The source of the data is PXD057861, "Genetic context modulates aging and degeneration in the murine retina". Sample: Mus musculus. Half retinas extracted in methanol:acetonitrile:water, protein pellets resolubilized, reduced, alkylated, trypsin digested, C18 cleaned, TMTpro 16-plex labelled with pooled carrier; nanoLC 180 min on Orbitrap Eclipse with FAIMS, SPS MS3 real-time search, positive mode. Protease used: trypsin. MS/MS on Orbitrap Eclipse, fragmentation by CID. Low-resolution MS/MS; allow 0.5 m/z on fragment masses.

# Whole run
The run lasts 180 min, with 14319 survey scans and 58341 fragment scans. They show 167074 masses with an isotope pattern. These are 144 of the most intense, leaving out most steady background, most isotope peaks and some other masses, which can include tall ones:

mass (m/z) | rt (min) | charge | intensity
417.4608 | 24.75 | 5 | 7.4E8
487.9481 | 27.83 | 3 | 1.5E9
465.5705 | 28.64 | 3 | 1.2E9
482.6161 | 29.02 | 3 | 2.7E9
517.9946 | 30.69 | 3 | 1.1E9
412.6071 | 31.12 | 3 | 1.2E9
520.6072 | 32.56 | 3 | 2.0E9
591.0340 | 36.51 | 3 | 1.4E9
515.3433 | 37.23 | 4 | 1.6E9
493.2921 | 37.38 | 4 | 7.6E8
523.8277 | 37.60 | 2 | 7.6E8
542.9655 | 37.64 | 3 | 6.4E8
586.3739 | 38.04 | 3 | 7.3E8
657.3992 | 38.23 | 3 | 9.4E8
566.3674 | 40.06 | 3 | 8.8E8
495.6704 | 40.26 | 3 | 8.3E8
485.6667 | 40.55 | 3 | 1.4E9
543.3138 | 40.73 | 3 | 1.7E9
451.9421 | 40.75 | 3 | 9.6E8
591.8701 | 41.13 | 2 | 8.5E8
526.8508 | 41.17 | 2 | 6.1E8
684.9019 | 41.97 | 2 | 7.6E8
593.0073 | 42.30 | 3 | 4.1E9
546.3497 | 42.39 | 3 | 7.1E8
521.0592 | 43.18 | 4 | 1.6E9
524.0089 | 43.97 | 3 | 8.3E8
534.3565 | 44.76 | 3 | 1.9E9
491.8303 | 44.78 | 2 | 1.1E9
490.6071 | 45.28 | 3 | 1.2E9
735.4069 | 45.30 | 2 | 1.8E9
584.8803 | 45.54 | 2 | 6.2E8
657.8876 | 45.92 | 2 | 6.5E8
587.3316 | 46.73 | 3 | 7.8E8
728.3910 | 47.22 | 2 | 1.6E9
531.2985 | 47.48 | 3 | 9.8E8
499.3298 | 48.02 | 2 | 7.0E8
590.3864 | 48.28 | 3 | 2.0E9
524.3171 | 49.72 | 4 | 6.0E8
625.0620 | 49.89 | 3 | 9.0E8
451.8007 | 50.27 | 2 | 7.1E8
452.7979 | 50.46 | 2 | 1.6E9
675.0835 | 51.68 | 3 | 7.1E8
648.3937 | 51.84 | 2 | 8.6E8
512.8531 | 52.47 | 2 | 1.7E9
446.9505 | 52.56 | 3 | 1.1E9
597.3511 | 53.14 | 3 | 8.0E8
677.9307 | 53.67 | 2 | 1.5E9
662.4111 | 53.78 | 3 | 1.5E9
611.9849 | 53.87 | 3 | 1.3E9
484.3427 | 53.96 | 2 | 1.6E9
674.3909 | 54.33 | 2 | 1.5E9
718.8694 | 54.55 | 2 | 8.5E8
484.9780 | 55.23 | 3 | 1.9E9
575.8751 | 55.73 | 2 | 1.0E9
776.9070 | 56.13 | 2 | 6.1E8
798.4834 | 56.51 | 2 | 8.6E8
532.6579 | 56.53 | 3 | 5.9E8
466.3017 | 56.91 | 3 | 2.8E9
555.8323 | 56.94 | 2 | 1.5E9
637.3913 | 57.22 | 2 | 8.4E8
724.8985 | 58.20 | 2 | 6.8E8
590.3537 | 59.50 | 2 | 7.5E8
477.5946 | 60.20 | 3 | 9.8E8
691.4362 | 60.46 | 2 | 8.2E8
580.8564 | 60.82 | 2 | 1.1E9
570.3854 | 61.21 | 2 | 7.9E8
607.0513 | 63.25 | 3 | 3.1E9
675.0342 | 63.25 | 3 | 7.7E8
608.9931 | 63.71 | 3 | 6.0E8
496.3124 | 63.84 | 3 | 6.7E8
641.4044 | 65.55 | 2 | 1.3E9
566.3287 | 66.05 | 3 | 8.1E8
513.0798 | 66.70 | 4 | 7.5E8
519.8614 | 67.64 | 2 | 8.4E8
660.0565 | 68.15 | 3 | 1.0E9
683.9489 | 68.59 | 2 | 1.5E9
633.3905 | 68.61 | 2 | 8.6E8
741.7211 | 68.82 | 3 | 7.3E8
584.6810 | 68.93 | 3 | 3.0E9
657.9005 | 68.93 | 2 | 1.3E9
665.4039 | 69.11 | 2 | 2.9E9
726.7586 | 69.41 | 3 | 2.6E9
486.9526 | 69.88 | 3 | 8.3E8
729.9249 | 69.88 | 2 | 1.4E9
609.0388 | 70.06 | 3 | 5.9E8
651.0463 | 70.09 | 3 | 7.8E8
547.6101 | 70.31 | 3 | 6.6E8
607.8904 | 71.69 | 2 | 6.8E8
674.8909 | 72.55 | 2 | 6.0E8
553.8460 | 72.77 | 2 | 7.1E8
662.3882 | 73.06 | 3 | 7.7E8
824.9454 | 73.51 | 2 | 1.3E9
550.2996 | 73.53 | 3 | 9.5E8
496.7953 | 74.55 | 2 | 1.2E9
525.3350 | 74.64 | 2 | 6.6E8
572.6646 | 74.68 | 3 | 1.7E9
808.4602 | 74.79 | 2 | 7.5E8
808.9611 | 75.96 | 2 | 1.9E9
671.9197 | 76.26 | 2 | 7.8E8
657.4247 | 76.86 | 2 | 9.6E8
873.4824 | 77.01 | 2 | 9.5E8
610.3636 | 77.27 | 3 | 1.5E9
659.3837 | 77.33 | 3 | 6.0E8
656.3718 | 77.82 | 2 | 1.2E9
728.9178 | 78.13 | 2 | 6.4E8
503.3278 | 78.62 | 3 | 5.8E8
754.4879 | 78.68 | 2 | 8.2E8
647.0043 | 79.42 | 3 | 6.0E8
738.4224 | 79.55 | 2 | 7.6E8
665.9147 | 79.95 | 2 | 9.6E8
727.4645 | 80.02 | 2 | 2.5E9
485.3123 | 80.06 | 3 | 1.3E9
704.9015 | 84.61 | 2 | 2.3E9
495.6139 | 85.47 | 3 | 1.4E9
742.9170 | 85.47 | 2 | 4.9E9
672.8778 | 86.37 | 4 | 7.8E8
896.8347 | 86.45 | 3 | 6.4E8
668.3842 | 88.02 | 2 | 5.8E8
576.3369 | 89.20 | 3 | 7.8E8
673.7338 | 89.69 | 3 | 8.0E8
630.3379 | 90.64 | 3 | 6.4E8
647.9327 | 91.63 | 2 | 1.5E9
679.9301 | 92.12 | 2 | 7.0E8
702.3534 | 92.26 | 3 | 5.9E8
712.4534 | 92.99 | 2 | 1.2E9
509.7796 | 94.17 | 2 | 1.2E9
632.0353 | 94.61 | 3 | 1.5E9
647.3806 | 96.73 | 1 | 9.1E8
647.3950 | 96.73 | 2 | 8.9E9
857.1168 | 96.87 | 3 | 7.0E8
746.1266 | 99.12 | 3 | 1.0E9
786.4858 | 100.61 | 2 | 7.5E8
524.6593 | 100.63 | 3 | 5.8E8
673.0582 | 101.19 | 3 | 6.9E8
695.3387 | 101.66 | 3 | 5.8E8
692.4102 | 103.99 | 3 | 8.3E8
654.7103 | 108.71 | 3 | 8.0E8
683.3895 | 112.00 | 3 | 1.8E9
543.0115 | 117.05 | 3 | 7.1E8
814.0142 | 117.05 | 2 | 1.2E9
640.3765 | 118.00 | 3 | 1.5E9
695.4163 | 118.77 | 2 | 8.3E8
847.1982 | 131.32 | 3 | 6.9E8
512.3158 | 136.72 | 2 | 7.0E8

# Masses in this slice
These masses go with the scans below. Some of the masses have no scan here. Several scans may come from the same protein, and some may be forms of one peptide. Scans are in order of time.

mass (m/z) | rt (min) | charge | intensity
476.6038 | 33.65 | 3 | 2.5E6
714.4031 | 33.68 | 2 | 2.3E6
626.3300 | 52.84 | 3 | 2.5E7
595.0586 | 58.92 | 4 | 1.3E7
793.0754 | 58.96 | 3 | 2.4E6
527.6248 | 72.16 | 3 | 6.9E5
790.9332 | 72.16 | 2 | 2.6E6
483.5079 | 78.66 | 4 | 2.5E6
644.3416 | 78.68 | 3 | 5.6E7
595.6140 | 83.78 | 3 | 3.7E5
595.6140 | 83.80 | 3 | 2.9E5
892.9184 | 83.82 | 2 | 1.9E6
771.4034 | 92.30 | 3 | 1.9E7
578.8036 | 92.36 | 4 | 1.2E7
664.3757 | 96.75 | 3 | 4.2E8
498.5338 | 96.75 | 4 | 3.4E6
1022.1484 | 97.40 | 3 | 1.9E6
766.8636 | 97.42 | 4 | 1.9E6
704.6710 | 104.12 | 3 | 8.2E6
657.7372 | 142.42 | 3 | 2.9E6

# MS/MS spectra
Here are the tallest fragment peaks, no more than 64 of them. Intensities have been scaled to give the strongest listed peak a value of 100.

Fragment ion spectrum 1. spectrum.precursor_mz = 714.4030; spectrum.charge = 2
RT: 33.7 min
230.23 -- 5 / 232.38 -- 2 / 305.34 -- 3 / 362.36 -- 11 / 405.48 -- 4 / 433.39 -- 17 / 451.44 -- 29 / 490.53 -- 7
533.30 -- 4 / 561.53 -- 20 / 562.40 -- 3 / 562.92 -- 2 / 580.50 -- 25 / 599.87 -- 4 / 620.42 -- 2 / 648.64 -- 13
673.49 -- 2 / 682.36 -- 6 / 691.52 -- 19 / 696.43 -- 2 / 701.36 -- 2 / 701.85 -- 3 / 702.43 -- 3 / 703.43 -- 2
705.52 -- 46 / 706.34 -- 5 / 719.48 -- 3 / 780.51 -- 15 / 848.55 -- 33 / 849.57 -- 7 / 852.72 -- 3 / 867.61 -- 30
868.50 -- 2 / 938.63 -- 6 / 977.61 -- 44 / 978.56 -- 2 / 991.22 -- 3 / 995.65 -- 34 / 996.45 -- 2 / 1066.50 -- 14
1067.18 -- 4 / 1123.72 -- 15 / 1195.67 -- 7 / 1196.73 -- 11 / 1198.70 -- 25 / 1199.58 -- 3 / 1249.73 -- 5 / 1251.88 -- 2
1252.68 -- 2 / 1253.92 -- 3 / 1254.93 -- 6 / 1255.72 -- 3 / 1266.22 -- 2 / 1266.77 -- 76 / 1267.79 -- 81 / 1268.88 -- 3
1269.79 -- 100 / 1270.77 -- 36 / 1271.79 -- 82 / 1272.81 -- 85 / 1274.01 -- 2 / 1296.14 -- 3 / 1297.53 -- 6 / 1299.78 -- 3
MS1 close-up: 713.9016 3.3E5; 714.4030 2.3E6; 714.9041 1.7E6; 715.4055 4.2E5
Possible identities: {"(tmtpro)-GAGASAEEK(tmtpro)": "99%"}
Identified fragments:
362.36	b1
405.48	a2
433.39	b2
451.44	y1
490.53	b3
561.53	b4
580.50	y2
620.42	a5
648.64	b5
691.52	y3-18 or a6
705.52	p-18^2+
719.48	b6
780.51	y4
848.55	b7
867.61	y5
868.50	y5 M+1
938.63	y6
977.61	b8
995.65	y7
996.45	y7 M+1
1066.50	y8

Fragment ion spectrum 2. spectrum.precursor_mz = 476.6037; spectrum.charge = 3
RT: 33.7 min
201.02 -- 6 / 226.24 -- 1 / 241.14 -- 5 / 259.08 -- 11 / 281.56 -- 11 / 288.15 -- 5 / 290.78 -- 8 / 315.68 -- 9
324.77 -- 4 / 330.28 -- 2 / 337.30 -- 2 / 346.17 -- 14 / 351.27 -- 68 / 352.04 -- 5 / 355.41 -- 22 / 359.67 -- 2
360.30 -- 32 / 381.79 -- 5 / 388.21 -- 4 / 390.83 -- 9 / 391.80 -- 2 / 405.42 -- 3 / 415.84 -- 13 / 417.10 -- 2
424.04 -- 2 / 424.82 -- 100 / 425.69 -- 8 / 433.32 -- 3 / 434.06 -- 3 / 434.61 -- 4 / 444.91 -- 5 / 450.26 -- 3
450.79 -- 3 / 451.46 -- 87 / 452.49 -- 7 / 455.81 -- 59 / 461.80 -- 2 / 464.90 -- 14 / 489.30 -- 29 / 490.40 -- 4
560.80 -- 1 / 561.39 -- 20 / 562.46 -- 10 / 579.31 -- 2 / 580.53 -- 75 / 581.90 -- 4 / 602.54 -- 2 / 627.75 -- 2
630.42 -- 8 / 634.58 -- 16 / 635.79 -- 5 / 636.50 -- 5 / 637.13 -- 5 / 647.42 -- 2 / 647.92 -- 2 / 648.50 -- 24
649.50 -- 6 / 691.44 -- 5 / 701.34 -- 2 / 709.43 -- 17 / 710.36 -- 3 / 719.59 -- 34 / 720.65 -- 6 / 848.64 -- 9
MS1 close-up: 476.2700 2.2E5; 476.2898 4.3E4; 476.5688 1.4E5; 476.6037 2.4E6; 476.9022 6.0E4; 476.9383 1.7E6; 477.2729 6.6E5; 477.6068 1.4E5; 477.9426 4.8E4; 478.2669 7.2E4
Same neutral mass as scan 1, in a different charge state and at about the same time. Recurring here: scan 1's b2, b4, b5, b6, b7, y1 and y2.
Possible identities: {"(tmtpro)-GAGASAEEK(tmtpro)": "99%"}
Identified fragments:
281.56	b4^2+
324.77	b5^2+
351.27	b6-18^2+
355.41	y3^2+
360.30	b6^2+
390.83	y4^2+
405.42	a2
415.84	b7-18^2+
424.82	b7^2+
433.32	b2
451.46	y1
452.49	y1 M+1
489.30	b8^2+ or y7-18^2+
561.39	b4
580.53	y2
648.50	b5
649.50	b5 M+1
709.43	y3
710.36	y3 M+1
719.59	b6
720.65	b6 M+1
848.64	b7

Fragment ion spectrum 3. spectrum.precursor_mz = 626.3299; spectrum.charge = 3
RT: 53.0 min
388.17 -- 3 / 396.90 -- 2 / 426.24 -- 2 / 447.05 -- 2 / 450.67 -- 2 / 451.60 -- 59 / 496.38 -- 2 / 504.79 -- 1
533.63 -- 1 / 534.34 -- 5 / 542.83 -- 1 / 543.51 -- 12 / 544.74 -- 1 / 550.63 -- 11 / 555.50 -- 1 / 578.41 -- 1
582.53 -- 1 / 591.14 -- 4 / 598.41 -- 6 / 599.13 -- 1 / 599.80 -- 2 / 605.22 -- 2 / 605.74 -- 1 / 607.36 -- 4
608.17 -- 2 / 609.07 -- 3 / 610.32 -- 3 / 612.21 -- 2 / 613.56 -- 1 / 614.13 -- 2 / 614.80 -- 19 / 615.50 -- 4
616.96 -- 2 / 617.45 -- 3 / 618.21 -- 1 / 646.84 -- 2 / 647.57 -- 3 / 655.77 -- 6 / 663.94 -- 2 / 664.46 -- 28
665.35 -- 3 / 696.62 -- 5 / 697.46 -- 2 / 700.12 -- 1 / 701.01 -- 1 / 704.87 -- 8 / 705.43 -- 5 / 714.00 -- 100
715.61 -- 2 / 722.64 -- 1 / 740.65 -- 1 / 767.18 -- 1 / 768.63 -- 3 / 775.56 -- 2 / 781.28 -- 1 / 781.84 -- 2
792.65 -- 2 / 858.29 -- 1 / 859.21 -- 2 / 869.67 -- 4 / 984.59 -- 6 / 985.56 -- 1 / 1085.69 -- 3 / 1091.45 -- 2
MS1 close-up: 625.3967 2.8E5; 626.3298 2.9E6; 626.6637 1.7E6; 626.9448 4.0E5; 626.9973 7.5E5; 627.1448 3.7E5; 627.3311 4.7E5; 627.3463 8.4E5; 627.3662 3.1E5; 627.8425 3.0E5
Possible identities: {"(tmtpro)-MTC(cam)ATDTQNVK(tmtpro)": "99%"}
Identified fragments:
451.60	y1
543.51	b7^2+
550.63	y2
591.14	y8^2+
647.57	y3-17
664.46	y3 or b9^2+
714.00	b10^2+
768.63	b4
869.67	b5
984.59	b6
985.56	b6 M+1
1085.69	b7

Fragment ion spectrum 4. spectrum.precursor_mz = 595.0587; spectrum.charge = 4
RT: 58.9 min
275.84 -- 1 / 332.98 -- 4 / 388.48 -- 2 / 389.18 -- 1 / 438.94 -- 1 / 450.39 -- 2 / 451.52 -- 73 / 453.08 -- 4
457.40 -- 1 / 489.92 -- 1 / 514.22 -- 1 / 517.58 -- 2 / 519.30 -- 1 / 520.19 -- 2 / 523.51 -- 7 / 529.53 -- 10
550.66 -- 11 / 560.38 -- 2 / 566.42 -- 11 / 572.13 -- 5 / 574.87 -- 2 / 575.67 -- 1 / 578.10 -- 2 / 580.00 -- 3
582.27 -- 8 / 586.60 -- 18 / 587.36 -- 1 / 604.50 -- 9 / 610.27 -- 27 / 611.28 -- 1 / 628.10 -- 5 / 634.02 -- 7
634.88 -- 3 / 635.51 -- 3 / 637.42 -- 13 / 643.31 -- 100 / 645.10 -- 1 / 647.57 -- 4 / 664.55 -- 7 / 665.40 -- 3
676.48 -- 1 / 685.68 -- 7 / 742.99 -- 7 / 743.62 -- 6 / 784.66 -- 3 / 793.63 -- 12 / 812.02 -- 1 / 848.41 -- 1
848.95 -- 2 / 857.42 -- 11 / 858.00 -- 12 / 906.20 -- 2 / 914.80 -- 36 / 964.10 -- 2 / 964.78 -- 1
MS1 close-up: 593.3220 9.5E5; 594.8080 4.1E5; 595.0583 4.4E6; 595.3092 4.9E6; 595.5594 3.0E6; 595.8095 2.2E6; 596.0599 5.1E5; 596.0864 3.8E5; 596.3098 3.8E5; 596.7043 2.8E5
Compared with scan 3, the neutral mass is about 500.24 Da heavier. Shared peaks include scan 3's y1 and y2. Shifted by that mass, divided by the ion's charge: that scan's b7^2+ to 793.63 (b11^2+ here).
Possible identities: {"(tmtpro)-IYSHMTC(cam)ATDTQNVK(tmtpro)": "99%"}
Identified fragments:
332.98	y3^2+
451.52	y1
550.66	y2
582.27	y8-18^2+
647.57	y3-17
664.55	y3
665.40	y3 M+1
685.68	b9^2+
742.99	b10^2+
784.66	b11-18^2+
793.63	b11^2+
857.42	b12^2+
914.80	b13^2+

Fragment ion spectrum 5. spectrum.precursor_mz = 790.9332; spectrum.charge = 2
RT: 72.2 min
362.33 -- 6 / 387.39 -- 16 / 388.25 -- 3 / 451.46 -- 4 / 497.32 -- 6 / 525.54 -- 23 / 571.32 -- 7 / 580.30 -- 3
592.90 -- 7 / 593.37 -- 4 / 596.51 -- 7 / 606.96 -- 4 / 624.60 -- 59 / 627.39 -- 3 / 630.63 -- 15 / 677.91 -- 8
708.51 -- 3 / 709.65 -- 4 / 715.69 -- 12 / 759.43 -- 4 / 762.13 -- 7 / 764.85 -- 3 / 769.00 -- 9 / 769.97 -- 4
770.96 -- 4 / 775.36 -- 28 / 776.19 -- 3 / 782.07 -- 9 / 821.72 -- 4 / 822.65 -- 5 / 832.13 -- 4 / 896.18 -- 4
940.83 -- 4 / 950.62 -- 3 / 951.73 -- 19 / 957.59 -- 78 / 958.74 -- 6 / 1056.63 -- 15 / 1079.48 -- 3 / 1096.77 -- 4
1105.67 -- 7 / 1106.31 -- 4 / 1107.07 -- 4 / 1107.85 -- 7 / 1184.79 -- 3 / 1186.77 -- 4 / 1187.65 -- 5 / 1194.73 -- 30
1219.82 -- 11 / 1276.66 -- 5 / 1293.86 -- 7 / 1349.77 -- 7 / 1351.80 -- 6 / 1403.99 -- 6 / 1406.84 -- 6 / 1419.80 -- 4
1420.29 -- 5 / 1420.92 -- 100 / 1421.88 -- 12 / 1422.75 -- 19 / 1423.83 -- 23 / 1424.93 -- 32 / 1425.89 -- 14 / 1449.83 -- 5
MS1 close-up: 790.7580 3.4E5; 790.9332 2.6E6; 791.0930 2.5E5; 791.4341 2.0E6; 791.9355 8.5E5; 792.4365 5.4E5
Possible identities: {"(tmtpro)-GYVPTEQDVLR": "99%"}
Identified fragments:
362.33	b1
387.39	y3
388.25	y3 M+1
525.54	b2
596.51	a3
624.60	b3
630.63	y5
759.43	y6
782.07	p-18^2+
822.65	b5
951.73	b6
957.59	y8
958.74	y8 M+1
1056.63	y9
1194.73	b8
1219.82	y10
1293.86	b9
1406.84	b10

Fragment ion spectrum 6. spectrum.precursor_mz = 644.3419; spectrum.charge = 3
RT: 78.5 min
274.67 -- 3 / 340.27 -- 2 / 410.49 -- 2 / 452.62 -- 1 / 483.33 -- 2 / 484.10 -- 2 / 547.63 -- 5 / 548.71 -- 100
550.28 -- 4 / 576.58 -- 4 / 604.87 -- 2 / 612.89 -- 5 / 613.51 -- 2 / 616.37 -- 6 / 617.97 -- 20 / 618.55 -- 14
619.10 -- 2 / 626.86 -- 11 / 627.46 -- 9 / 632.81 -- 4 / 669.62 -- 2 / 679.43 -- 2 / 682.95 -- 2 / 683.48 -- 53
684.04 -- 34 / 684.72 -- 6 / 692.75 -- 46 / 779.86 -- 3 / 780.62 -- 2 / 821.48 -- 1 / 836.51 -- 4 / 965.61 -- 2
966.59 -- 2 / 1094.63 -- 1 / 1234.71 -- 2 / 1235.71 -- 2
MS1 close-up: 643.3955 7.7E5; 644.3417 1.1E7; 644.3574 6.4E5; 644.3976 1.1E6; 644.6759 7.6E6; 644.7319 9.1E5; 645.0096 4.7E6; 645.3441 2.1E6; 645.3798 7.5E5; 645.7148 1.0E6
Possible identities: {"(tmtpro)-MADTIEEGTMPK(tmtpro)": "99%"}
Identified fragments:
274.67	y2^2+
548.71	y7^2+
576.58	b8^2+
617.97	b9-18^2+
626.86	b9^2+
679.43	y3
683.48	b10-18^2+
692.75	b10^2+
836.51	b5
965.61	b6
966.59	y6
1094.63	b7
1234.71	b9-18

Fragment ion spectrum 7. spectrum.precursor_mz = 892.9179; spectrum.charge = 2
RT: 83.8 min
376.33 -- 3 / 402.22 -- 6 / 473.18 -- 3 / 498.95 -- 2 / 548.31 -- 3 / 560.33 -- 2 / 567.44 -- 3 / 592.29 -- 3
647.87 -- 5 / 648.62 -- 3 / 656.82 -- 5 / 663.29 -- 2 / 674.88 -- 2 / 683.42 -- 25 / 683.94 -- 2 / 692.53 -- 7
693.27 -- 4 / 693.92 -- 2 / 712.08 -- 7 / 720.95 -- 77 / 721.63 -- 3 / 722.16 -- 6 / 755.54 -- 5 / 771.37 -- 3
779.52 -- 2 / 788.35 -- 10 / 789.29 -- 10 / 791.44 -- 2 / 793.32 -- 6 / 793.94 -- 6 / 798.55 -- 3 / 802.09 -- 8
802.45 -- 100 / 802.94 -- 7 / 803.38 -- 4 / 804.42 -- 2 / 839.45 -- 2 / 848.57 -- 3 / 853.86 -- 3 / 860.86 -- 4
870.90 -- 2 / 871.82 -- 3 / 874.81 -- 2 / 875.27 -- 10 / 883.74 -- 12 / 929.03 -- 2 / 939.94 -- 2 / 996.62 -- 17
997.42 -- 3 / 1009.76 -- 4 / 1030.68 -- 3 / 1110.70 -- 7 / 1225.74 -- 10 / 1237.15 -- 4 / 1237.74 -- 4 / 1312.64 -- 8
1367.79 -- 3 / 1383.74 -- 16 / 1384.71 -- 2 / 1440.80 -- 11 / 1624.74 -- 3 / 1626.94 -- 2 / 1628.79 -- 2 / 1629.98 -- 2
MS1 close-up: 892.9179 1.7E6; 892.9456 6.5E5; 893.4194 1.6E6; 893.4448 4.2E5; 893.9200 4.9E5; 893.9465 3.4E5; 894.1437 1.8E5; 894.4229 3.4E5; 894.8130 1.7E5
Possible identities: {"(tmtpro)-ASEYQLNDSAGYY": "99%"}
Identified fragments:
376.33	b1
402.22	y3
473.18	y4
560.33	y5
592.29	b3
755.54	b4
771.37	y7-18
996.62	b6
997.42	b6 M+1
1030.68	y9
1110.70	b7
1225.74	b8
1312.64	b9
1383.74	b10
1384.71	b10 M+1
1440.80	b11

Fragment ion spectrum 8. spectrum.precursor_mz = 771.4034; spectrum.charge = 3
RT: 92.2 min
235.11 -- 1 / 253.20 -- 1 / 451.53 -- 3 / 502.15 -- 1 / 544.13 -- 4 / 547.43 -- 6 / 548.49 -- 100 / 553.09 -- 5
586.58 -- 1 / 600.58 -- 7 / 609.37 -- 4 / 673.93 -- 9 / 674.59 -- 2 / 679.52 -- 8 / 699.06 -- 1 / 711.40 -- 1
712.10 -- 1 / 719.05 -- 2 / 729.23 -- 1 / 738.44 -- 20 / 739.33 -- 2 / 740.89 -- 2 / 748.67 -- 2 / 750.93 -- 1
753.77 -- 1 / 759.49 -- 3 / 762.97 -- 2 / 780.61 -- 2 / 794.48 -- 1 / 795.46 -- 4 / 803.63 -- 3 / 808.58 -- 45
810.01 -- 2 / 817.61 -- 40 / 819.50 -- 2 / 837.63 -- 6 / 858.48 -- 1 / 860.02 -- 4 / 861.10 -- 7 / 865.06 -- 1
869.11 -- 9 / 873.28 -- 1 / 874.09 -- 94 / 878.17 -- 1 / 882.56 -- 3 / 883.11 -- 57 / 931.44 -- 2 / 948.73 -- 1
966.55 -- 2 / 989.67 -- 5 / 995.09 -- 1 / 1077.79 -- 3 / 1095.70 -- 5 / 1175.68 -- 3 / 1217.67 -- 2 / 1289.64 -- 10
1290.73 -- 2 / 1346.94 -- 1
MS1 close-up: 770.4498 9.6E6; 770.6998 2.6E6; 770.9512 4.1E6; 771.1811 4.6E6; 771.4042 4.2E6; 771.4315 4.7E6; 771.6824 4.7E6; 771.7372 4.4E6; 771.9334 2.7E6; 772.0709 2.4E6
Against scan 6, this peptide measures about 381.18 Da heavier. Recurring here: that scan's y3 and y6. Moved by the same mass: that scan's b5 to 1217.67 (b8 here).
Possible identities: {"(tmtpro)-LMHMADTIEEGTMPK(tmtpro)": "99%"}
Identified fragments:
451.53	y1
548.49	y2
553.09	b7^2+
600.58	b8-18^2+
609.37	b8^2+
673.93	b9^2+
679.52	y3
738.44	b10^2+
808.58	b12-18^2+
817.61	b12^2+ or b4
837.63	y5
882.56	y13^2+
966.55	y6
1095.70	y7
1217.67	b8

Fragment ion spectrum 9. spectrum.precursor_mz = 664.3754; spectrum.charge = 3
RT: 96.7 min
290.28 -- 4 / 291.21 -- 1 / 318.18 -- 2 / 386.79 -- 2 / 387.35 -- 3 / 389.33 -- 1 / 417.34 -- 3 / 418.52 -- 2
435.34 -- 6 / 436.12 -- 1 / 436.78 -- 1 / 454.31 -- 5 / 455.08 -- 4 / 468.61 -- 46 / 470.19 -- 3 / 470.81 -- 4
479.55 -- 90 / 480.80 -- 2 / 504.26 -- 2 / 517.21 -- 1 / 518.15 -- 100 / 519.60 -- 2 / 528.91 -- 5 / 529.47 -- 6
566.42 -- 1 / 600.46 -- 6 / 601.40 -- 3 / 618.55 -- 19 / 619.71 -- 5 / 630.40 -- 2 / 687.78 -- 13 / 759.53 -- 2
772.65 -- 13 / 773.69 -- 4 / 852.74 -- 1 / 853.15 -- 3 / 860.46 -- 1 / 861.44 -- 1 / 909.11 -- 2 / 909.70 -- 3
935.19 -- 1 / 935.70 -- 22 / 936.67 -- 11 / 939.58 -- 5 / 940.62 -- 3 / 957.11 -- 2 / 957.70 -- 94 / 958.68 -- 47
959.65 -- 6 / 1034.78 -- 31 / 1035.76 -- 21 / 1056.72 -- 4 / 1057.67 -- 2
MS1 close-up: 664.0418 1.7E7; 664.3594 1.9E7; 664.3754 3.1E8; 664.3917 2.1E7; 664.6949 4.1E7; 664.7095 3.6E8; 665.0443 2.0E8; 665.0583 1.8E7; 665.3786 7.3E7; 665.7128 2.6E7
Relative to scan 5, the neutral mass is about 410.25 Da heavier. Recurring here: that scan's y3, y5, y6, y8 and y9. Shifted by that mass: that scan's b1 to 772.65 (b5 here), b2 to 935.70 (b6 here), b3 to 1034.78 (b7 here).
Possible identities: {"(tmtpro)-LVTPGYVPTEQDVLR": "99%"}
Identified fragments:
387.35	y3
468.61	b6^2+
479.55	y8^2+
518.15	b7^2+
528.91	y9^2+
600.46	b3-18
618.55	b3
619.71	b3 M+1
630.40	y5
687.78	y12^2+
759.53	y6
772.65	b5
773.69	b5 M+1
909.11	b14^2+
935.70	b6
936.67	b6 M+1
939.58	y8-18
957.70	y8
958.68	y8 M+1
1034.78	b7
1035.76	b7 M+1
1056.72	y9
1057.67	y9 M+1

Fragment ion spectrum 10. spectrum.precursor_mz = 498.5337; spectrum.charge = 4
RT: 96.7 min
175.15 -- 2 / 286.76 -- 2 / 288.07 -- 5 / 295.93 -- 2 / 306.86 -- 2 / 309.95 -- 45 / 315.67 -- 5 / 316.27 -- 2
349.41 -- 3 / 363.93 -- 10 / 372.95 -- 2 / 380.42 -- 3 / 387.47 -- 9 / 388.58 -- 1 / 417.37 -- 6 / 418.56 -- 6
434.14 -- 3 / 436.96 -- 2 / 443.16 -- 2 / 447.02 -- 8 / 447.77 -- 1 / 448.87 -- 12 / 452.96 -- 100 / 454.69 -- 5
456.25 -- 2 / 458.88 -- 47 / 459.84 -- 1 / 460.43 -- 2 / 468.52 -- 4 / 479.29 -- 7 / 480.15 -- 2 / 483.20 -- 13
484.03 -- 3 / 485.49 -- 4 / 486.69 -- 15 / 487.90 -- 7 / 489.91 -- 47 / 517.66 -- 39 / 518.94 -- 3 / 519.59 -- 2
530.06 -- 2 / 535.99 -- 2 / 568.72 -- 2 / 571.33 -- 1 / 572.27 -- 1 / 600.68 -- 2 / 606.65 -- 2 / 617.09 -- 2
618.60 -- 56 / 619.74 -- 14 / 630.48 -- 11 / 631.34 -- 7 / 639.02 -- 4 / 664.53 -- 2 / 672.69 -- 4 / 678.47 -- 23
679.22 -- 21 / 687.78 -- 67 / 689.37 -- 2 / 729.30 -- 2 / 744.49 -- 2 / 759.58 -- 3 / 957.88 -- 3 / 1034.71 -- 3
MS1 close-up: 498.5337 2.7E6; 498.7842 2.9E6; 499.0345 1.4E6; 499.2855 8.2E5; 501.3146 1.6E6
The same neutral mass as scan 9, in a different charge state and at about the same time. The peaks in common include that scan's b3, b7, y3, y5, y6 and y12^2+.
Possible identities: {"(tmtpro)-LVTPGYVPTEQDVLR": "99%"}
Identified fragments:
175.15	y1
309.95	b3^2+
380.42	y6^2+
387.47	y3
388.58	y3 M+1
418.56	b1
485.49	y4-17
517.66	b2
618.60	b3
619.74	b3 M+1
630.48	y5
639.02	y11^2+
672.69	b10-18^2+
678.47	y12-18^2+
687.78	y12^2+
759.58	y6
1034.71	b7

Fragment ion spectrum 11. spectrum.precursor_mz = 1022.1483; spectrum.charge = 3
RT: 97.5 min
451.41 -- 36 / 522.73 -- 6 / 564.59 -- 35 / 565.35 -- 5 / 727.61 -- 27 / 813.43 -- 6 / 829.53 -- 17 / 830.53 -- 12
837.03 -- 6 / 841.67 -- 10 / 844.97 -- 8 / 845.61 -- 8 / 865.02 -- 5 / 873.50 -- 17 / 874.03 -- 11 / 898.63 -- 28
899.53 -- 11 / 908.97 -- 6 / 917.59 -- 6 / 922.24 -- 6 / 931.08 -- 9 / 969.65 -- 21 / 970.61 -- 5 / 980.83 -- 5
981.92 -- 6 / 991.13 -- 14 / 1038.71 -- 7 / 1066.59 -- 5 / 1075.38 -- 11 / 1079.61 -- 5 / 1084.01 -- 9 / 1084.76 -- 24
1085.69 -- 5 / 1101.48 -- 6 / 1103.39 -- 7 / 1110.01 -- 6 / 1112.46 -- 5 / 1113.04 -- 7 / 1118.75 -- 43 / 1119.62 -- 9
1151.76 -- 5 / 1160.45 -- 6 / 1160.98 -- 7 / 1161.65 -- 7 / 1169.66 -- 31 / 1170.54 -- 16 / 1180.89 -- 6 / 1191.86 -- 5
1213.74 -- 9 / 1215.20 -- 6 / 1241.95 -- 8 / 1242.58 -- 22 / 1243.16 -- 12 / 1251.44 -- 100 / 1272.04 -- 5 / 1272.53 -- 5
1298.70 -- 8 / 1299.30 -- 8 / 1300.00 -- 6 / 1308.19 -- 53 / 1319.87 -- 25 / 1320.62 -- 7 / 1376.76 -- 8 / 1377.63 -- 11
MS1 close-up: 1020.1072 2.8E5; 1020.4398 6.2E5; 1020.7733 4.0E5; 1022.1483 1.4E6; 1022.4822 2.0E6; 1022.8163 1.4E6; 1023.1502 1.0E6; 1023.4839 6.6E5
Possible identities: {"AHLSIC(cam)FPDYDGPNTYEDAGNYIK(tmtpro)": "99%"}
Identified fragments:
451.41	y1
564.59	y2
727.61	y3
829.53	b7
830.53	b7 M+1
841.67	y4
873.50	y13^2+
898.63	y5
899.53	y5 M+1
917.59	b16-18^2+
931.08	y14^2+
969.65	y6
970.61	y6 M+1
991.13	b17^2+
1084.01	b19^2+
1084.76	y7
1085.69	y7 M+1
1118.75	y17^2+
1169.66	b21^2+
1213.74	y8
1251.44	b22^2+
1298.70	b23-18^2+
1319.87	y20-18^2+ or b11
1376.76	b12 or y9

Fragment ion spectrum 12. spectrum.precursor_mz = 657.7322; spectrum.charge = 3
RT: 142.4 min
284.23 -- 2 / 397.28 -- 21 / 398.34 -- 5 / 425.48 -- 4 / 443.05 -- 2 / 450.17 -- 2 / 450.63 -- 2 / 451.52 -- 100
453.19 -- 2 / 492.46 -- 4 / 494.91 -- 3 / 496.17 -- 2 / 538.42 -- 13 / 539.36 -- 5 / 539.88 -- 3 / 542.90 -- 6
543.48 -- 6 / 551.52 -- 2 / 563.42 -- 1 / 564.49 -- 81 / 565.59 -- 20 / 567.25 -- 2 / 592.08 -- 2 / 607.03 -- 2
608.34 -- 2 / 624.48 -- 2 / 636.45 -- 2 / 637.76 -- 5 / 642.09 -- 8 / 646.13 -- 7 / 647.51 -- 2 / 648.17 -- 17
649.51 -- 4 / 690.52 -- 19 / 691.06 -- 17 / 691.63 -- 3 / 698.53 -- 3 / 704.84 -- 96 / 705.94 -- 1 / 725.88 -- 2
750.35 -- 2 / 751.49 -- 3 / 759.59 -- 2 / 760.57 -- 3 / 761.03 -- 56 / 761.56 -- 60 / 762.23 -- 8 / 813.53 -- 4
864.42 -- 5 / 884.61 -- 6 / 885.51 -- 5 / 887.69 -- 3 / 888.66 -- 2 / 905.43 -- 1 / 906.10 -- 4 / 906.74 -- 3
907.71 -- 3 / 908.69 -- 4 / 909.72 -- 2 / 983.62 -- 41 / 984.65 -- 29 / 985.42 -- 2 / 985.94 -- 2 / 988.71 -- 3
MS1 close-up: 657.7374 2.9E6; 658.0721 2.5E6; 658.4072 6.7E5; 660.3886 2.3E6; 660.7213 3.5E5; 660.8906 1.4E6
Possible identities: not identified

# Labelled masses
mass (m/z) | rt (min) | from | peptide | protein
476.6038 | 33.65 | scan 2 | (tmtpro)-GAGASAEEK(tmtpro) | Gnat1
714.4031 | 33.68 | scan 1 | (tmtpro)-GAGASAEEK(tmtpro) | Gnat1
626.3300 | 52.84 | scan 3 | (tmtpro)-MTC(cam)ATDTQNVK(tmtpro) | Gnat1 (or a close relative)
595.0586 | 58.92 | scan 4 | (tmtpro)-IYSHMTC(cam)ATDTQNVK(tmtpro) | Gnat1 (or a close relative)
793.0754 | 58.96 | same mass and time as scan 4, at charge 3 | (tmtpro)-IYSHMTC(cam)ATDTQNVK(tmtpro) | Gnat1 (or a close relative)
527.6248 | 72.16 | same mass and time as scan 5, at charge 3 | (tmtpro)-GYVPTEQDVLR | Gnat1
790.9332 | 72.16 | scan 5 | (tmtpro)-GYVPTEQDVLR | Gnat1
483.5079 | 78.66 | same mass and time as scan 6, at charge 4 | (tmtpro)-MADTIEEGTMPK(tmtpro) | Gnat1
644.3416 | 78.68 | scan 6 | (tmtpro)-MADTIEEGTMPK(tmtpro) | Gnat1
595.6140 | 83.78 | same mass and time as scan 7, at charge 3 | (tmtpro)-ASEYQLNDSAGYY | Gnat1
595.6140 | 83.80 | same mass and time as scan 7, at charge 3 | (tmtpro)-ASEYQLNDSAGYY | Gnat1
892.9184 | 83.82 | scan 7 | (tmtpro)-ASEYQLNDSAGYY | Gnat1
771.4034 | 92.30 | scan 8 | (tmtpro)-LMHMADTIEEGTMPK(tmtpro) | Gnat1
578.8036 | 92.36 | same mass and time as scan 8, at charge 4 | (tmtpro)-LMHMADTIEEGTMPK(tmtpro) | Gnat1
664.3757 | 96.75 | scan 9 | (tmtpro)-LVTPGYVPTEQDVLR | Gnat1
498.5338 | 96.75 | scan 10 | (tmtpro)-LVTPGYVPTEQDVLR | Gnat1
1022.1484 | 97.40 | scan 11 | AHLSIC(cam)FPDYDGPNTYEDAGNYIK(tmtpro) | Gnat1
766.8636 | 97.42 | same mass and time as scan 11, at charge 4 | AHLSIC(cam)FPDYDGPNTYEDAGNYIK(tmtpro) | Gnat1
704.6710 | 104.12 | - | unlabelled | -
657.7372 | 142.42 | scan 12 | unlabelled | -

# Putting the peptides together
- Scans 1, 2, 3, 4, 5, 6, 7, 8, 9, 10 and 11: 9 peptides of Guanine nucleotide-binding protein G(t) subunit alpha-1 (Gnat1, P20612). These scans cover residues 2-10, 103-117, 139-151, 158-172, 277-300 and 315-329 of its 350 residues. 2 of the peptides could also come from a close relative.